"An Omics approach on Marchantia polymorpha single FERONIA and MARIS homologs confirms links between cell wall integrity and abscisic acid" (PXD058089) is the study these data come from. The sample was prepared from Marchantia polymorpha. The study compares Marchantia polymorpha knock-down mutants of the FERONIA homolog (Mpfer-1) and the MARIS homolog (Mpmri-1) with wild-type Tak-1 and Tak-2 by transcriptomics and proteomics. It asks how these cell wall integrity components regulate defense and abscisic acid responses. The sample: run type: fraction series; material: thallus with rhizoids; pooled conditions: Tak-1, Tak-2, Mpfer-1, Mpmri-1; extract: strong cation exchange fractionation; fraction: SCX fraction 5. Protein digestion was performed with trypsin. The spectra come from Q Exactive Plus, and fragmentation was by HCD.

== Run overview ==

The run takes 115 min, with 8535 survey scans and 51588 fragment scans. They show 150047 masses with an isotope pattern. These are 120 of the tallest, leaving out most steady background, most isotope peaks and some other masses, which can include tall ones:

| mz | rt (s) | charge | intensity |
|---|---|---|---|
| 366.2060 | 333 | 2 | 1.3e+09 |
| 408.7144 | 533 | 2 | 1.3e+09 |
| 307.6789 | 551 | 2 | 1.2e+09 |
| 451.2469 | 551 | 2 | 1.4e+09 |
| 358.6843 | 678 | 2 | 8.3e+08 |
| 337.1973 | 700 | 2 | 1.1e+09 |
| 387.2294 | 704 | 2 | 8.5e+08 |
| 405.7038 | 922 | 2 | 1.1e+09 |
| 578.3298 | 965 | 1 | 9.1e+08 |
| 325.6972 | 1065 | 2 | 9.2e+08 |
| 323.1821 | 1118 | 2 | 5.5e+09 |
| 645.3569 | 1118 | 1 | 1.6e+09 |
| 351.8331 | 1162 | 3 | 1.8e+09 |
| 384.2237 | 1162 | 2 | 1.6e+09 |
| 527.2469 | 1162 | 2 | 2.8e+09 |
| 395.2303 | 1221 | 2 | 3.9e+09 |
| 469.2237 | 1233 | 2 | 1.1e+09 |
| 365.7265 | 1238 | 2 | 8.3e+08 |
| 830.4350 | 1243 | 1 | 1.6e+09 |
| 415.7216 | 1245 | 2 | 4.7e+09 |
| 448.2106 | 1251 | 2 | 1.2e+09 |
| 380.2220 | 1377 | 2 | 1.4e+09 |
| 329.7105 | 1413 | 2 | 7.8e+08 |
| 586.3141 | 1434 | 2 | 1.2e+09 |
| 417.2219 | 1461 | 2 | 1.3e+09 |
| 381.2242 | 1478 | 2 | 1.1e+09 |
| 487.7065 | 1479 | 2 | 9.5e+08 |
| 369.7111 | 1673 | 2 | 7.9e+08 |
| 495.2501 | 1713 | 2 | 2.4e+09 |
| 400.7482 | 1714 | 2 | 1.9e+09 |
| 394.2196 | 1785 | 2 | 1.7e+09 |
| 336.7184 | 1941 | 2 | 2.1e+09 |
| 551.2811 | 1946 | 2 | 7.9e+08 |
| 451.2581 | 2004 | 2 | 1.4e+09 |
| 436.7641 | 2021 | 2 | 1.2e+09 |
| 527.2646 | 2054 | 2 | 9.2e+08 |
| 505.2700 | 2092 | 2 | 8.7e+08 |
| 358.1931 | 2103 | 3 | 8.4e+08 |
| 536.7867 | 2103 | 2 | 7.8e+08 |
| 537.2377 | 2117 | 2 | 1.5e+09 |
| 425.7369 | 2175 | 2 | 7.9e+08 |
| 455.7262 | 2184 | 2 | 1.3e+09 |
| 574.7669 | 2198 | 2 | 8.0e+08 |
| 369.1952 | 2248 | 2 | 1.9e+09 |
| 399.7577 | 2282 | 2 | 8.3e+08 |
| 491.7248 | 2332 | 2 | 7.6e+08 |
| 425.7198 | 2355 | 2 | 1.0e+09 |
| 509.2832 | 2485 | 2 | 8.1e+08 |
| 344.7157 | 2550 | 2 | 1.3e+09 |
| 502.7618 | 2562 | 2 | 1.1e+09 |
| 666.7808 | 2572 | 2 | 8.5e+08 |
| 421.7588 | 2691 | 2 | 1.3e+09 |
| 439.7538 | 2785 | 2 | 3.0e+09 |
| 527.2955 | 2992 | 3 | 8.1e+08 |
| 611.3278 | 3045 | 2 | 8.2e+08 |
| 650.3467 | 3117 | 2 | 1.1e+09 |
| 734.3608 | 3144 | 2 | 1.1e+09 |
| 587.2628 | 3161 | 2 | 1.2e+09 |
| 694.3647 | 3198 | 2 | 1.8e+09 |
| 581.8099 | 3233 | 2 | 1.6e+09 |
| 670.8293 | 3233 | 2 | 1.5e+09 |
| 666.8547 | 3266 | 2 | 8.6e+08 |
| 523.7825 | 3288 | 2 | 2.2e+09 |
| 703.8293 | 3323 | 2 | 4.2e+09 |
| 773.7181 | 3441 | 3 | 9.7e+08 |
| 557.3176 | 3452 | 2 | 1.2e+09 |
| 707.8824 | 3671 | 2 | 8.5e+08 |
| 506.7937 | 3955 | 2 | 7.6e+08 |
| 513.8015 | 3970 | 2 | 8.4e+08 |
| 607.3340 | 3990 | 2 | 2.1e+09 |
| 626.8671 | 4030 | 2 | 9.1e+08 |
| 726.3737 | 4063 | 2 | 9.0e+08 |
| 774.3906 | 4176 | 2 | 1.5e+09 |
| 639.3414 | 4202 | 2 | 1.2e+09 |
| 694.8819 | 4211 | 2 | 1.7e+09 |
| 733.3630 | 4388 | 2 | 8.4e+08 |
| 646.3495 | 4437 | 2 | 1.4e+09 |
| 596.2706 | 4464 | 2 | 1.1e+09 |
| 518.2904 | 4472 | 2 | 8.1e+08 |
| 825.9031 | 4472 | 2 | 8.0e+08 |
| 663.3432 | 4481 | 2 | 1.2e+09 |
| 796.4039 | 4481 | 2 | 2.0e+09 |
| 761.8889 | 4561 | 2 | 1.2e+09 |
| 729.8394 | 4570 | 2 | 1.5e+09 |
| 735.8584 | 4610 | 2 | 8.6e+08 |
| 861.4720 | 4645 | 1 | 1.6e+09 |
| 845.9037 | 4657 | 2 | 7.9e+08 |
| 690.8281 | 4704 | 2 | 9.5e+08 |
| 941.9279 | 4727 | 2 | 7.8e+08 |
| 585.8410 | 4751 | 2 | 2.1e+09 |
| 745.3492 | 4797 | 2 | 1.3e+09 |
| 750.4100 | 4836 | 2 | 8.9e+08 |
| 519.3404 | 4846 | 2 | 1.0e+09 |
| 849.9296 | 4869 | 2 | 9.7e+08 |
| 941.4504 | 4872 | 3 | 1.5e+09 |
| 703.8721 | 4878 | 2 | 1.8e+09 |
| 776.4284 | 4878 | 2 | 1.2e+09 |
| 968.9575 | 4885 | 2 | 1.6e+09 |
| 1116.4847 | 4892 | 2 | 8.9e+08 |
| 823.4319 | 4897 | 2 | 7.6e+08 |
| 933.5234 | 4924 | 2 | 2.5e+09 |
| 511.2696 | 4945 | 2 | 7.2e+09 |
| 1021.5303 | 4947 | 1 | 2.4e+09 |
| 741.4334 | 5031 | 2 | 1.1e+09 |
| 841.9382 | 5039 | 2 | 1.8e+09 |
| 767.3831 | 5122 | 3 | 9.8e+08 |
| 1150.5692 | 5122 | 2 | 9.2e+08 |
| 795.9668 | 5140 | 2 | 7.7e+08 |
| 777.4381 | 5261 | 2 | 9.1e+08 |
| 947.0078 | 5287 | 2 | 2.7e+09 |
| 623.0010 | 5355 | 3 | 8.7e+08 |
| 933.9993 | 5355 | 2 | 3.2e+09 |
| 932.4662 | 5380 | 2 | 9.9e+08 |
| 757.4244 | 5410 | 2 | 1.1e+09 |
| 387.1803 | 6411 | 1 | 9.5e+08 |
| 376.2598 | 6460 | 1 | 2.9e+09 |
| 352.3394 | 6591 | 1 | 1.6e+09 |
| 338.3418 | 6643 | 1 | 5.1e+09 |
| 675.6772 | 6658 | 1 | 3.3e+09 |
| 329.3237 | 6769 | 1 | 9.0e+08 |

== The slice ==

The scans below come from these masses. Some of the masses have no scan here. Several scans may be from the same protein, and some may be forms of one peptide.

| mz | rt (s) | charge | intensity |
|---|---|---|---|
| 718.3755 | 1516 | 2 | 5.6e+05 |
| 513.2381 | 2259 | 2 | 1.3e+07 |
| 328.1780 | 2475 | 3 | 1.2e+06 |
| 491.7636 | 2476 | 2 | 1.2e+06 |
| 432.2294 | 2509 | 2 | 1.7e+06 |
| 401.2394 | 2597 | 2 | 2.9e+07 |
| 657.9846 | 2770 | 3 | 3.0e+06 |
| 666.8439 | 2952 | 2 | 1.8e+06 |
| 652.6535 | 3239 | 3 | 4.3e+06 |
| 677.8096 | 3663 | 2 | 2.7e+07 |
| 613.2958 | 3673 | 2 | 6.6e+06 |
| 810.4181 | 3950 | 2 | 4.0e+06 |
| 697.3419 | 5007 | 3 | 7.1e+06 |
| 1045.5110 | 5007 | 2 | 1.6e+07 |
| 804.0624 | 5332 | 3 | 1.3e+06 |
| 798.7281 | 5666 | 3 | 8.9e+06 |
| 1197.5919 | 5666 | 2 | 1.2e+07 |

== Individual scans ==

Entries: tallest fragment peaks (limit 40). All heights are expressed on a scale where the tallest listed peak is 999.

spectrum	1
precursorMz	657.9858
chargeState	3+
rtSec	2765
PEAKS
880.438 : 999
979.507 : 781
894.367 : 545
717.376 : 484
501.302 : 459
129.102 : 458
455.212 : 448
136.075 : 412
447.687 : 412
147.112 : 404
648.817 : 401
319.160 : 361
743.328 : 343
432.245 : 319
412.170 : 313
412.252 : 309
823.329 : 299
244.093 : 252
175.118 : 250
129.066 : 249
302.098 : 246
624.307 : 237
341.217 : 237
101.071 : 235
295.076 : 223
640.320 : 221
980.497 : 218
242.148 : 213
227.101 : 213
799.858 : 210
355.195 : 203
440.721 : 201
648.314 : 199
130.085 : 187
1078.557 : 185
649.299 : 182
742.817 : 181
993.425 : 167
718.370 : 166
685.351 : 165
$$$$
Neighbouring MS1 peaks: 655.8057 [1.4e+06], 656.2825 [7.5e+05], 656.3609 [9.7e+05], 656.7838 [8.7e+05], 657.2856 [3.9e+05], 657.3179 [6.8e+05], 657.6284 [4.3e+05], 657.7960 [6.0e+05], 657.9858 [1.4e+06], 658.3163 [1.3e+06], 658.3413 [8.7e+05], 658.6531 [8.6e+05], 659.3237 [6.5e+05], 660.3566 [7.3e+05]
Assignments:
101.071 → immonium Q
129.102 → y1-H2O
130.085 → y1-NH3
136.075 → immonium Y
147.112 → y1
227.101 → int(EP)
242.148 → y4-H2O 2+
295.076 → b2
355.195 → int(PEK)
440.721 → y7 2+
501.302 → y4
717.376 → y6
718.370 → y13 2+
823.329 → b7
880.438 → y7
894.367 → b8
979.507 → y8
993.425 → b9
Plausible peptides:
* M(+15.99)M(+15.99)LETGQAVVYSEPEKK (almost certain)
Protein: leucine--tRNA ligase (AXG93_2423s1010, A0A176VR86)

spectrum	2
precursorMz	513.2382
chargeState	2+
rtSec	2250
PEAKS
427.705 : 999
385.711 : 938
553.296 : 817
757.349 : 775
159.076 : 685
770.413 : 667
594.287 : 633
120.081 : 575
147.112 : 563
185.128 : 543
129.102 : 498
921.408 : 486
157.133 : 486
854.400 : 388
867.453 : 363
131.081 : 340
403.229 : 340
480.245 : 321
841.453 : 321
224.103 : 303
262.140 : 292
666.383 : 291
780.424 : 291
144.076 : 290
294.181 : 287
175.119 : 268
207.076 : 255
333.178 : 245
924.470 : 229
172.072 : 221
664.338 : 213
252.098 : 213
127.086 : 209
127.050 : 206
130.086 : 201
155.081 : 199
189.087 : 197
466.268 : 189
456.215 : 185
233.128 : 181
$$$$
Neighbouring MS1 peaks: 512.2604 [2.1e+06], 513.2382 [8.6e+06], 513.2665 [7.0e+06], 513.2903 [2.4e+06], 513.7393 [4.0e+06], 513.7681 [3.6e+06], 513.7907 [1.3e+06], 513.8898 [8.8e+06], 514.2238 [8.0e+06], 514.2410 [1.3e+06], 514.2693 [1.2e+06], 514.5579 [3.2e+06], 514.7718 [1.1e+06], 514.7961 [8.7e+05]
Assignments:
120.081 → immonium F
129.102 → y1-H2O
130.086 → y1-NH3
144.076 → a2
147.112 → y1
172.072 → b2
252.098 → b3-NH3
262.140 → y2
333.178 → y3
427.705 → y7 2+
456.215 → y8 2+
480.245 → y4
594.287 → y5
757.349 → y6
854.400 → y7
Plausible peptides:
* NGPYNFADK (almost certain)
Protein: leucine--tRNA ligase (AXG93_2423s1010, A0A176VR86)

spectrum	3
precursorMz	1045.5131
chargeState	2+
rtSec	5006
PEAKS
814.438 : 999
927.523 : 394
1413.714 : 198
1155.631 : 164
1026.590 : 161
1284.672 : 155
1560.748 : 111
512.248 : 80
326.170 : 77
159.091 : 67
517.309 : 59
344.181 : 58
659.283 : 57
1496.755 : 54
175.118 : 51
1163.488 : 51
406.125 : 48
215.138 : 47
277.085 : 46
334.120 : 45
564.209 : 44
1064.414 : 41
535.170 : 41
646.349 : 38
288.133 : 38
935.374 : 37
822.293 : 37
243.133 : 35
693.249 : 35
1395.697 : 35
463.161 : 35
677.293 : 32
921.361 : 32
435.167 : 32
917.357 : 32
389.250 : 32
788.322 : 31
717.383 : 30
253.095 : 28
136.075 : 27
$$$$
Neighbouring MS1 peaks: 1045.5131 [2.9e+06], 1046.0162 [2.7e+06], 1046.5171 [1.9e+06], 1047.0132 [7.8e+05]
Assignments:
159.091 → immonium W
175.118 → y1
215.138 → a2
243.133 → b2
277.085 → int(M(+15.99)E)
288.133 → int(TW)
326.170 → b3-H2O
334.120 → int(WM(+15.99))
344.181 → b3
389.250 → y3
406.125 → int(M(+15.99)EE)
435.167 → int(TWM(+15.99))
463.161 → int(WM(+15.99)E)
512.248 → b4-H2O
517.309 → y4
535.170 → int(M(+15.99)EEE)
564.209 → int(TWM(+15.99)E)
646.349 → y5
659.283 → b5-H2O
677.293 → b5
717.383 → y6
788.322 → b6-H2O
814.438 → y7
927.523 → y8
935.374 → b7
1026.590 → y9
1064.414 → b8
1155.631 → y10
1163.488 → b9
1284.672 → y11
1395.697 → y12-H2O
1413.714 → y12
1496.755 → y13-CH4SO
1560.748 → y13
Plausible peptides:
* EITWM(+15.99)EEEVLPAEQTLR (almost certain)
Protein: leucine--tRNA ligase (AXG93_2423s1010, A0A176VR86)

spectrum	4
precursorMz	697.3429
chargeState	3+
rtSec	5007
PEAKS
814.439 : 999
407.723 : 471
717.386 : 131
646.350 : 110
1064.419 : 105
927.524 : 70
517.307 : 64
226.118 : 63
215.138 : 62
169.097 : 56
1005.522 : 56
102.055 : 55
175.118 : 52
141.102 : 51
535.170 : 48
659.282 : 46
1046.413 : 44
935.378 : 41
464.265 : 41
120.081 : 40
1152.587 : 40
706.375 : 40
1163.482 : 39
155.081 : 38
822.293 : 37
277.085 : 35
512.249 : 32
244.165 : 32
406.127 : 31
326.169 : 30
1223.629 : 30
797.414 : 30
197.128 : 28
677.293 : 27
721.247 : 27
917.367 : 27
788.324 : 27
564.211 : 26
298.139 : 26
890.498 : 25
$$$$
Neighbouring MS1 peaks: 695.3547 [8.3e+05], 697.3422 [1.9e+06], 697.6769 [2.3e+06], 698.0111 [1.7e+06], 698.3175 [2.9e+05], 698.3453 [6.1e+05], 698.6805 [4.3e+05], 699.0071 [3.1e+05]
Same neutral mass as scan 3, at another charge and at about the same time. The peaks in common include scan 3's b8, b9, y1, y4, y5, y6, y7 and y8.
Assignments:
102.055 → a1
141.102 → int(PA-CO)
169.097 → int(PA)
175.118 → y1
215.138 → a2
277.085 → int(M(+15.99)E)
298.139 → int(PAE)
326.169 → b3-H2O
406.127 → int(M(+15.99)EE)
407.723 → y7 2+
464.265 → y8 2+
512.249 → b4-H2O
517.307 → y4
535.170 → int(M(+15.99)EEE)
564.211 → int(TWM(+15.99)E)
646.350 → y5
659.282 → b5-H2O
677.293 → b5
717.386 → y6
788.324 → b6-H2O
797.414 → y7-NH3
814.439 → y7
917.367 → b7-H2O
927.524 → y8
935.378 → b7
1046.413 → b8-H2O
1064.419 → b8
1163.482 → b9
Plausible peptides:
* EITWM(+15.99)EEEVLPAEQTLR (almost certain)
Protein: leucine--tRNA ligase (AXG93_2423s1010, A0A176VR86)

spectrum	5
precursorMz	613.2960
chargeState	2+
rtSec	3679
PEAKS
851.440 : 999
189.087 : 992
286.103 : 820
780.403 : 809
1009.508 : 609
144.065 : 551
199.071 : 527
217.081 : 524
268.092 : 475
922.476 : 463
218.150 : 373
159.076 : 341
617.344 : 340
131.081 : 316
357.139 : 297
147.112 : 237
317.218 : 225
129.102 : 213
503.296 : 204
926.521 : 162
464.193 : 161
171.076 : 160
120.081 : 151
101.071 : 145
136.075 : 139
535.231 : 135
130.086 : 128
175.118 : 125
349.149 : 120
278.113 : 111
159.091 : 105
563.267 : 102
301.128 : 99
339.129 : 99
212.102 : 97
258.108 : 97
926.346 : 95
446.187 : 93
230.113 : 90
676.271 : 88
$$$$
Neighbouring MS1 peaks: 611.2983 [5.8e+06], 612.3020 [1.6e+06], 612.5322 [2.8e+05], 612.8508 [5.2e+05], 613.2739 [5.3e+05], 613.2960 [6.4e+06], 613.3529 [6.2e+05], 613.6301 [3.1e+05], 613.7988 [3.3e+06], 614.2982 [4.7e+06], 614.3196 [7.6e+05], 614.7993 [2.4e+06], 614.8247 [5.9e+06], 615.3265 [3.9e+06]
Assignments:
129.102 → y1-H2O
130.086 → y1-NH3
131.081 → int(SA-CO)
136.075 → immonium Y
147.112 → y1
159.076 → int(SA)
159.091 → immonium W
189.087 → a2
199.071 → b2-H2O
212.102 → int(SAA-H2O)
217.081 → b2
218.150 → y2
230.113 → int(SAA)
278.113 → int(YN)
286.103 → b3-H2O
301.128 → int(NW)
317.218 → y3
349.149 → int(AYN)
357.139 → b4-H2O
446.187 → b5
464.193 → int(YNW)
503.296 → y4
535.231 → int(AYNW)
617.344 → y5
780.403 → y6
851.440 → y7
922.476 → y8
1009.508 → y9
Plausible peptides:
* DTSAAYNWVAK (almost certain)
Protein: glucan endo-1,3-beta-D-glucosidase (AXG93_2145s1230, A0A176VYF1)

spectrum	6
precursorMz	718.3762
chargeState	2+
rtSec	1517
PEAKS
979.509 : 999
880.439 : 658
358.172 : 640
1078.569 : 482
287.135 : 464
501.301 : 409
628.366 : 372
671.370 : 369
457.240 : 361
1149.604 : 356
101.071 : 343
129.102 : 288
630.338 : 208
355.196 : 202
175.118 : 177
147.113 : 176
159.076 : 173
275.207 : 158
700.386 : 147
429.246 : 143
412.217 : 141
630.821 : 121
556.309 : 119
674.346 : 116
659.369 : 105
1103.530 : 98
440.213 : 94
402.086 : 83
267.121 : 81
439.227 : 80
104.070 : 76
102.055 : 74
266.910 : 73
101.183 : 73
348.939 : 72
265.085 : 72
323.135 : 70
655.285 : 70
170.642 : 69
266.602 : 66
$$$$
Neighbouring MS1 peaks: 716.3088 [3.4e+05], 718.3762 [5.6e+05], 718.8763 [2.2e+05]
Relative to scan 1, the neutral mass is about 536.20 Da lighter. The peaks in common include scan 1's y1, y4, y7 and y8. Shifted by that mass: that scan's b7 to 287.135 (b3 here), b8 to 358.172 (b4 here).
Assignments:
101.071 → immonium Q
102.055 → immonium E
129.102 → y1-H2O
147.113 → y1
159.076 → b2
275.207 → y2
287.135 → b3
355.196 → int(PEK)
358.172 → b4
429.246 → a5
439.227 → b5-H2O
440.213 → b5-NH3
457.240 → b5
501.301 → y4
556.309 → b6
630.338 → y5
630.821 → y11-NH3 2+
880.439 → y7
979.509 → y8
1078.569 → y9
1149.604 → y10
Plausible peptides:
* TGQAVVYSEPEKK (almost certain)
Protein: leucine--tRNA ligase (AXG93_2423s1010, A0A176VR86)

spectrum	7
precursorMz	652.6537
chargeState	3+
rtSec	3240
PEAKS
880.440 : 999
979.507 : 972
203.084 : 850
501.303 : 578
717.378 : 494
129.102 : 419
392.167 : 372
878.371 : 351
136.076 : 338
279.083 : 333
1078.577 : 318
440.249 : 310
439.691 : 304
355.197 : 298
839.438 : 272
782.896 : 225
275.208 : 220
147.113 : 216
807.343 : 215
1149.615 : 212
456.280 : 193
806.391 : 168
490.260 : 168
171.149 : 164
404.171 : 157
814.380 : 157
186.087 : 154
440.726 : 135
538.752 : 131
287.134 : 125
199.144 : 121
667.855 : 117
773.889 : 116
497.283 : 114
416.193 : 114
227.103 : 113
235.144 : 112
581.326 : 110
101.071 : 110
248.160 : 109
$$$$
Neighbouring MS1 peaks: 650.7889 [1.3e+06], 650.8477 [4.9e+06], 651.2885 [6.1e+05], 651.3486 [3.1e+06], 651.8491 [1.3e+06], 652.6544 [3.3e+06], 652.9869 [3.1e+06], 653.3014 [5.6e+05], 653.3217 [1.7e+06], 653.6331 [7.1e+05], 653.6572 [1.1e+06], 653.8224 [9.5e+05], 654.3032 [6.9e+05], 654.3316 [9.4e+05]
Against scan 1, the neutral mass is about 16.00 Da lighter. Recurring here: scan 1's y1, y4, y6, y7, y7 2+ and y8. Moved by the same mass: scan 1's b2 to 279.083, b7 to 807.343, b8 to 878.371.
Assignments:
101.071 → immonium Q
129.102 → y1-H2O
136.076 → immonium Y
147.113 → y1
171.149 → int(VV-CO)
186.087 → int(GQ)
199.144 → int(VV)
227.103 → int(EP)
275.208 → y2
279.083 → b2
287.134 → int(TGQ)
355.197 → int(PEK)
392.167 → b3
440.726 → y7 2+
490.260 → y8 2+
501.303 → y4
667.855 → y12 2+
717.378 → y6
773.889 → y14-H2O 2+
782.896 → y14 2+
807.343 → b7
814.380 → b8-CH4SO
839.438 → y15 2+
878.371 → b8
880.440 → y7
979.507 → y8
1078.577 → y9
1149.615 → y10
Plausible peptides:
* M(+15.99)MLETGQAVVYSEPEKK (highly likely)
* MM(+15.99)LETGQAVVYSEPEKK (less likely)
Protein: leucine--tRNA ligase (AXG93_2423s1010, A0A176VR86)

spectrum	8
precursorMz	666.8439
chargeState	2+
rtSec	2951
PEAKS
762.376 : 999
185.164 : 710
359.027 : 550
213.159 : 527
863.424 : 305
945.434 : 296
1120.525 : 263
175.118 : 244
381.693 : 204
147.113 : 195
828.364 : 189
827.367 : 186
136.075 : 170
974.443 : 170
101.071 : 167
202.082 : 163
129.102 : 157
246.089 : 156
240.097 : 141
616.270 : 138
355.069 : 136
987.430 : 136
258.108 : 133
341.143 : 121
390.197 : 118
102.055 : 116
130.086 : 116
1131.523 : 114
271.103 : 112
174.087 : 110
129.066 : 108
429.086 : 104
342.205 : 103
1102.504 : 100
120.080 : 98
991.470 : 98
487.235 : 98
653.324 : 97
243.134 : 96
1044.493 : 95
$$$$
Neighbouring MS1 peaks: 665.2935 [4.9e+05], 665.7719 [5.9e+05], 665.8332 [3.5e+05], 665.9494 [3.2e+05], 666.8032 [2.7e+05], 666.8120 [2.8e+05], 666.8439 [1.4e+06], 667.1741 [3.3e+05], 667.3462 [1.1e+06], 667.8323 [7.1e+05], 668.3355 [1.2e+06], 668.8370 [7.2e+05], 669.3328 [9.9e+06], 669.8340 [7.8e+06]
Assignments:
101.071 → immonium Q
102.055 → immonium E
120.080 → immonium F
129.102 → y1-H2O
130.086 → y1-NH3
147.113 → y1
185.164 → a2
213.159 → b2
240.097 → int(EQ-H2O)
243.134 → int(LE)
258.108 → int(EQ)
342.205 → b3
381.693 → y6 2+
390.197 → y3
487.235 → y8-H2O 2+
616.270 → int(PFQNE)
762.376 → y6
863.424 → y7
1102.504 → y9-H2O
1120.525 → y9
Plausible peptides:
* VLEQTPFQNEK (almost certain)
Protein: BP28 C-terminal domain-containing protein (Mp_1g06160, A0AAF6AM24)
Further peaks fit a co-eluting peptide: NSSVYEDYTVR/2 at m/z 666.80, with y1 175.118, b2 202.082, y5 653.324, y7 945.434, y8 1044.493, y9 1131.523

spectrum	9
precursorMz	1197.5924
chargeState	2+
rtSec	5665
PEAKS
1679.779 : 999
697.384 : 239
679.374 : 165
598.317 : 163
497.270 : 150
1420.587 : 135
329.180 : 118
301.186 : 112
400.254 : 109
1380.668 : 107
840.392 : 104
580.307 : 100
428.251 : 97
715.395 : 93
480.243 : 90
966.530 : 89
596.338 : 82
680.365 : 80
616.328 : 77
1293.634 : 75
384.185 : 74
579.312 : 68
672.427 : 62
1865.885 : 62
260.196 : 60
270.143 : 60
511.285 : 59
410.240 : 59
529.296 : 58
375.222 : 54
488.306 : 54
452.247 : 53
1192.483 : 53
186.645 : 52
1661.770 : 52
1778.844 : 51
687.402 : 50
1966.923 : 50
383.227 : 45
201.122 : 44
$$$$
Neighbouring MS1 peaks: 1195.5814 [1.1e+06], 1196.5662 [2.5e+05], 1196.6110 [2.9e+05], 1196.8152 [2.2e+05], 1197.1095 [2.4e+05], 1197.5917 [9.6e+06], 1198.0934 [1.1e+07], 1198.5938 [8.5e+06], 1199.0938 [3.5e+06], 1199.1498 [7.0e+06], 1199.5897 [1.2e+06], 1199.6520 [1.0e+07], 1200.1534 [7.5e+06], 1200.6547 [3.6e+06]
Assignments:
201.122 → int(VT)
260.196 → y2
301.186 → a4
329.180 → b4
375.222 → y3
400.254 → a5
410.240 → b5-H2O
428.251 → b5
488.306 → y4
511.285 → b6-H2O
529.296 → b6
598.317 → b7-H2O
616.328 → b7
672.427 → y6
687.402 → a8
697.384 → b8-H2O
715.395 → b8
840.392 → y15 2+
966.530 → y8
1293.634 → y11
1380.668 → y12
1661.770 → y15-H2O
1679.779 → y15
1778.844 → y16
1865.885 → y17
1966.923 → y18
Plausible peptides:
* GTGIVTSVPSDSPDDYMALLDLK (almost certain)
Protein: leucine--tRNA ligase (AXG93_2423s1010, A0A176VR86)

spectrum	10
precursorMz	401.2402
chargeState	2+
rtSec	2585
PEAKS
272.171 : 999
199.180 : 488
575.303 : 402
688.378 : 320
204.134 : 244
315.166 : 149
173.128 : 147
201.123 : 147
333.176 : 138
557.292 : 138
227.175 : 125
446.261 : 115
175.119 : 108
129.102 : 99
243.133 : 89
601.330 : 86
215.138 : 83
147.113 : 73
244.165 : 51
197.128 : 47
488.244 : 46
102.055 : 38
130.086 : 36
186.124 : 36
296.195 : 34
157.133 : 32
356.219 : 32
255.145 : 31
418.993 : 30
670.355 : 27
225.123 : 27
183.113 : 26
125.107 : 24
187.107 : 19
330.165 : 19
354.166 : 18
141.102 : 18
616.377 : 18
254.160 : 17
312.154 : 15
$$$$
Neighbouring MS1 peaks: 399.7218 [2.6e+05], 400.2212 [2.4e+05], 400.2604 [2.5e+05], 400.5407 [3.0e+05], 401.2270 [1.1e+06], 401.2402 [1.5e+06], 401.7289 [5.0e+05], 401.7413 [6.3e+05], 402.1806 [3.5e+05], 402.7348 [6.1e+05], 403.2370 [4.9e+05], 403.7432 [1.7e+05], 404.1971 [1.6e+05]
Assignments:
102.055 → immonium E
129.102 → y1-H2O
130.086 → y1-NH3
147.113 → y1
186.124 → y2-H2O
187.107 → y2-NH3
199.180 → a2
204.134 → y2
215.138 → int(LE-CO)
225.123 → int(LE-H2O)
227.175 → b2
243.133 → int(LE)
315.166 → y3-H2O
333.176 → y3
356.219 → b3
446.261 → y4
557.292 → y5-H2O
575.303 → y5
Plausible peptides:
* LLEIEGK (highly likely)
Protein: leucine--tRNA ligase (AXG93_2423s1010, A0A176VR86)

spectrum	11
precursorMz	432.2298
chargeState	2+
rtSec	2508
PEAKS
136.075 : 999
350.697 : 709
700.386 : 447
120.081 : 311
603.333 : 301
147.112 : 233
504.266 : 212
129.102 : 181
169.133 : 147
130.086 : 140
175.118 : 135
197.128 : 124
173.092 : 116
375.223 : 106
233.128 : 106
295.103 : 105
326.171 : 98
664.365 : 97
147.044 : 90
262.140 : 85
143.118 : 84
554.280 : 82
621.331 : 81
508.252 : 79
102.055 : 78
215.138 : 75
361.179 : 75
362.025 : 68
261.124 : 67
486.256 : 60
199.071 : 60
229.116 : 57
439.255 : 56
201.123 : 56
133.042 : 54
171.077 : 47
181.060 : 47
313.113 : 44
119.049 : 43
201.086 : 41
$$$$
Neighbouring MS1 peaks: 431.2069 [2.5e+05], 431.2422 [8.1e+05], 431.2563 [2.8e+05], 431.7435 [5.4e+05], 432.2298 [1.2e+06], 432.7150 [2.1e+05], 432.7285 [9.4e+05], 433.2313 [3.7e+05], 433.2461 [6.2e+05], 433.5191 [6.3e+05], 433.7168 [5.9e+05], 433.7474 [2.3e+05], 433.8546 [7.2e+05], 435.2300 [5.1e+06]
Assignments:
102.055 → immonium E
129.102 → y1-H2O
130.086 → y1-NH3
136.075 → immonium Y
147.112 → y1
169.133 → int(PV-CO)
197.128 → int(PV)
201.123 → int(VE-CO)
229.116 → int(VE)
233.128 → a2
261.124 → b2
262.140 → y2
326.171 → int(PVE)
350.697 → y6 2+
375.223 → y3
439.255 → int(PVEL)
486.256 → y4-H2O
504.266 → y4
554.280 → int(PVELD)
603.333 → y5
700.386 → y6
Plausible peptides:
* YPVELDK (almost certain)
Protein: BP28 C-terminal domain-containing protein (Mp_1g06160, A0AAF6AM24)

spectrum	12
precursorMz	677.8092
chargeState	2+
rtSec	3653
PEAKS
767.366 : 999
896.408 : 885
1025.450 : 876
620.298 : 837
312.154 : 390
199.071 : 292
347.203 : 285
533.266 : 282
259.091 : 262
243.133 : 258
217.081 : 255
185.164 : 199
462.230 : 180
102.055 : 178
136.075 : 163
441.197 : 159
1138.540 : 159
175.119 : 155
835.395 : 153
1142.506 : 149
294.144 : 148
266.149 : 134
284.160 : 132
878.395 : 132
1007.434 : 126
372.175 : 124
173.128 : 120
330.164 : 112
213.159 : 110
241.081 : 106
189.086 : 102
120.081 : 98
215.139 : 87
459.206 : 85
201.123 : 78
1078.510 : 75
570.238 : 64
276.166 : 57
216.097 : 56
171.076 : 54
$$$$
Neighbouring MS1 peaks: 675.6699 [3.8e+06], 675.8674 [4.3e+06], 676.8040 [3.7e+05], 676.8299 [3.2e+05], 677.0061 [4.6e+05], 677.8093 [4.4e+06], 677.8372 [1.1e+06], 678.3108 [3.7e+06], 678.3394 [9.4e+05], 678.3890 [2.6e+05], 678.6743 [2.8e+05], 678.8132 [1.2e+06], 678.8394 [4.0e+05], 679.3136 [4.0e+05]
Assignments:
102.055 → a1
120.081 → immonium F
173.128 → int(SI-CO)
175.119 → y1
189.086 → a2
199.071 → b2-H2O
201.123 → int(SI)
215.139 → int(IE-CO)
217.081 → b2
241.081 → int(EE-H2O)
243.133 → int(IE)
259.091 → int(EE)
276.166 → y2
312.154 → b3-H2O
330.164 → b3
347.203 → y3
372.175 → int(IEE)
441.197 → b4-H2O
459.206 → b4
462.230 → y4
533.266 → y5
570.238 → b5-H2O
620.298 → y6
767.366 → y7
878.395 → y8-H2O
896.408 → y8
1007.434 → y9-H2O
1025.450 → y9
1138.540 → y10
Plausible peptides:
* ESIEEFSADATR (almost certain)
Protein: leucine--tRNA ligase (AXG93_2423s1010, A0A176VR86)

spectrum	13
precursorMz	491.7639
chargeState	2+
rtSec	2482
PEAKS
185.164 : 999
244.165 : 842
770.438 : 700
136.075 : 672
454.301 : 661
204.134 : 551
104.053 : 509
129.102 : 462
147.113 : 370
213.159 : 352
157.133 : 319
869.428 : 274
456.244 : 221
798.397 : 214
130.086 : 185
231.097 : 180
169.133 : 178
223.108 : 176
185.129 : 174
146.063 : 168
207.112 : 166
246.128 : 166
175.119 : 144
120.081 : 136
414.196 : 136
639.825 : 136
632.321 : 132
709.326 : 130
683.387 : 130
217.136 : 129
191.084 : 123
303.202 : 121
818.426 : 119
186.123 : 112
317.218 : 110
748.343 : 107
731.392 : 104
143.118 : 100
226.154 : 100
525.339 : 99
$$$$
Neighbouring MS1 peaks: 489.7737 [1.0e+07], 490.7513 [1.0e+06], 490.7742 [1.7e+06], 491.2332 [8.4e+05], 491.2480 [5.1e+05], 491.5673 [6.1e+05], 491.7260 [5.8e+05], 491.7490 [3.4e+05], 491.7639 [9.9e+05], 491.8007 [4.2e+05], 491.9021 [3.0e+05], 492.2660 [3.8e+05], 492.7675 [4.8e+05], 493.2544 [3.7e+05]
Assignments:
129.102 → y1-H2O
130.086 → y1-NH3
147.113 → y1
157.133 → a2
185.129 → b2
226.154 → y2-H2O
244.165 → y2
414.196 → b4
456.244 → y4
798.397 → y7
869.428 → y8
Plausible peptides:
* IADNLPDPK (almost certain)
Protein: glucan endo-1,3-beta-D-glucosidase (AXG93_2145s1230, A0A176VYF1)

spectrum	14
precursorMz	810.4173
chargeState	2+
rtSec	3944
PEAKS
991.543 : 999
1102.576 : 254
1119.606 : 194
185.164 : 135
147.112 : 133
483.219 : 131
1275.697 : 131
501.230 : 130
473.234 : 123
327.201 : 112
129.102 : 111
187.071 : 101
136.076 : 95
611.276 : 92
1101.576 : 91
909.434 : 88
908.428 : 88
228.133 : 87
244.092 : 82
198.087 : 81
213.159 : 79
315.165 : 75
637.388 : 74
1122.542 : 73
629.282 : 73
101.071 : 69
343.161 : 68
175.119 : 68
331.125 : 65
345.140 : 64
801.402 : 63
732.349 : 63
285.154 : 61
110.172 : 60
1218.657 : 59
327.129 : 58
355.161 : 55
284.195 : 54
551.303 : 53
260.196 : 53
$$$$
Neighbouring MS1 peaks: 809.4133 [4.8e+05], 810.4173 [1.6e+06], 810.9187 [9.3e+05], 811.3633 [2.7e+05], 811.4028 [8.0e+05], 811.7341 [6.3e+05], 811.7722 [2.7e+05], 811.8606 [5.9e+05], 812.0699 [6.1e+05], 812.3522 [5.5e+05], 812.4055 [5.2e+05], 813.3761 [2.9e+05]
Assignments:
101.071 → immonium Q
129.102 → y1-H2O
136.076 → immonium Y
147.112 → y1
187.071 → int(GE)
198.087 → b3-H2O
228.133 → int(VQ)
244.092 → int(GEG)
260.196 → y2
285.154 → int(GVQ)
327.129 → b4-H2O
331.125 → int(SGEG)
343.161 → int(GEGV)
345.140 → b4
355.161 → int(PQE)
473.234 → a6
483.219 → b6-H2O
501.230 → b6
551.303 → y9-H2O 2+
611.276 → b7-H2O
629.282 → b7
637.388 → y5
801.402 → p-H2O 2+
991.543 → y8
1101.576 → y9-H2O
1102.576 → y9-NH3
1119.606 → y9
1218.657 → y10
1275.697 → y11
Plausible peptides:
* ASGEGVQPQEYTLIK (almost certain)
Protein: leucine--tRNA ligase (AXG93_2423s1010, A0A176VR86)

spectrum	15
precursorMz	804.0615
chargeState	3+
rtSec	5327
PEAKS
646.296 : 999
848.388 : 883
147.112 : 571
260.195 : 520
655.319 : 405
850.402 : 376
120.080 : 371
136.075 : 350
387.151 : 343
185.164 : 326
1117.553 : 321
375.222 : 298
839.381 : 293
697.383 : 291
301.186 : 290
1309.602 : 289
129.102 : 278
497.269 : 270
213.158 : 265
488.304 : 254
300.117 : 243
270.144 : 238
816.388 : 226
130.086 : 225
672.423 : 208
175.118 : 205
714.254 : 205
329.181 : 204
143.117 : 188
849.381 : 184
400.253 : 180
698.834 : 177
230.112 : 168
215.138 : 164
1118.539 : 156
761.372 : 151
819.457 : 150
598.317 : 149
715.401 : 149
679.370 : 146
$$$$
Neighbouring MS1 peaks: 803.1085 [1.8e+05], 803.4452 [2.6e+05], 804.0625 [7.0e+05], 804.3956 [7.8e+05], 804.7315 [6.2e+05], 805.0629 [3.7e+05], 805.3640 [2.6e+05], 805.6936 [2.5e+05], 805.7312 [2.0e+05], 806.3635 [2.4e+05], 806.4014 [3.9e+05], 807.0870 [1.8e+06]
Against scan 9, this peptide measures about 15.99 Da heavier. Recurring here: scan 9's b4, b8, y2, y3, y4 and y6. Moved by the same mass, divided by the ion's charge: that scan's y15 2+ to 848.388.
Assignments:
129.102 → y1-H2O
130.086 → y1-NH3
136.075 → immonium Y
147.112 → y1
185.164 → int(IV-CO)
213.158 → int(IV)
260.195 → y2
300.117 → int(PSD)
301.186 → a4
329.181 → b4
375.222 → y3
387.151 → int(PSDS)
488.304 → y4
598.317 → b7-H2O
655.319 → y11 2+
672.423 → y6
697.383 → b8-H2O
698.834 → y12 2+
715.401 → b8
816.388 → y15-CH4SO 2+
819.457 → y7
839.381 → y15-H2O 2+
848.388 → y15 2+
1117.553 → y21-H2O 2+
Plausible peptides:
* GTGIVTSVPSDSPDDYM(+15.99)ALLDLK (highly likely)
Protein: leucine--tRNA ligase (AXG93_2423s1010, A0A176VR86)

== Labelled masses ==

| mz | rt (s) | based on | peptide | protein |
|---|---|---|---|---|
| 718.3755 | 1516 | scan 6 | TGQAVVYSEPEKK | leucine--tRNA ligase (A0A176VR86) |
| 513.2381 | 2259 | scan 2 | NGPYNFADK | leucine--tRNA ligase (A0A176VR86) |
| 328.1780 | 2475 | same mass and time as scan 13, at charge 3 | IADNLPDPK | glucan endo-1,3-beta-D-glucosidase (A0A176VYF1) |
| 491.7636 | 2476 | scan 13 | IADNLPDPK | glucan endo-1,3-beta-D-glucosidase (A0A176VYF1) |
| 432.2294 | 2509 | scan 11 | YPVELDK | BP28 C-terminal domain-containing protein (A0AAF6AM24) |
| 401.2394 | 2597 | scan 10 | LLEIEGK | leucine--tRNA ligase (A0A176VR86) |
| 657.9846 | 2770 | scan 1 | M(+15.99)M(+15.99)LETGQAVVYSEPEKK | leucine--tRNA ligase (A0A176VR86) |
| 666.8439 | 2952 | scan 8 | VLEQTPFQNEK | BP28 C-terminal domain-containing protein (A0AAF6AM24) |
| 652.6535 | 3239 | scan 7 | M(+15.99)MLETGQAVVYSEPEKK (site uncertain) | leucine--tRNA ligase (A0A176VR86) |
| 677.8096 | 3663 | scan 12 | ESIEEFSADATR | leucine--tRNA ligase (A0A176VR86) |
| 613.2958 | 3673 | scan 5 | DTSAAYNWVAK | glucan endo-1,3-beta-D-glucosidase (A0A176VYF1) |
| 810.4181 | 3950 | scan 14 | ASGEGVQPQEYTLIK | leucine--tRNA ligase (A0A176VR86) |
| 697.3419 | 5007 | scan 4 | EITWM(+15.99)EEEVLPAEQTLR | leucine--tRNA ligase (A0A176VR86) |
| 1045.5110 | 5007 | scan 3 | EITWM(+15.99)EEEVLPAEQTLR | leucine--tRNA ligase (A0A176VR86) |
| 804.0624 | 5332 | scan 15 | GTGIVTSVPSDSPDDYM(+15.99)ALLDLK | leucine--tRNA ligase (A0A176VR86) |
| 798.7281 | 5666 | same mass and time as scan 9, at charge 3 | GTGIVTSVPSDSPDDYMALLDLK | leucine--tRNA ligase (A0A176VR86) |
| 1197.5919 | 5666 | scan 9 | GTGIVTSVPSDSPDDYMALLDLK | leucine--tRNA ligase (A0A176VR86) |

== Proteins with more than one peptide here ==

- Scans 1, 2, 3, 4, 6, 7, 9, 10, 12, 14 and 15: 8 peptides of leucine--tRNA ligase (AXG93_2423s1010, A0A176VR86). These scans cover residues 39-45, 282-296, 413-435, 525-541, 752-763 and 793-818 of its 1131 residues.
- Scans 5 and 13: 2 peptides of glucan endo-1,3-beta-D-glucosidase (AXG93_2145s1230, A0A176VYF1). These scans cover residues 113-121 and 170-180 of its 538 residues.
- Scans 8 and 11: 2 peptides of BP28 C-terminal domain-containing protein (Mp_1g06160, A0AAF6AM24). These scans cover residues 417-423 and 630-640 of its 2153 residues.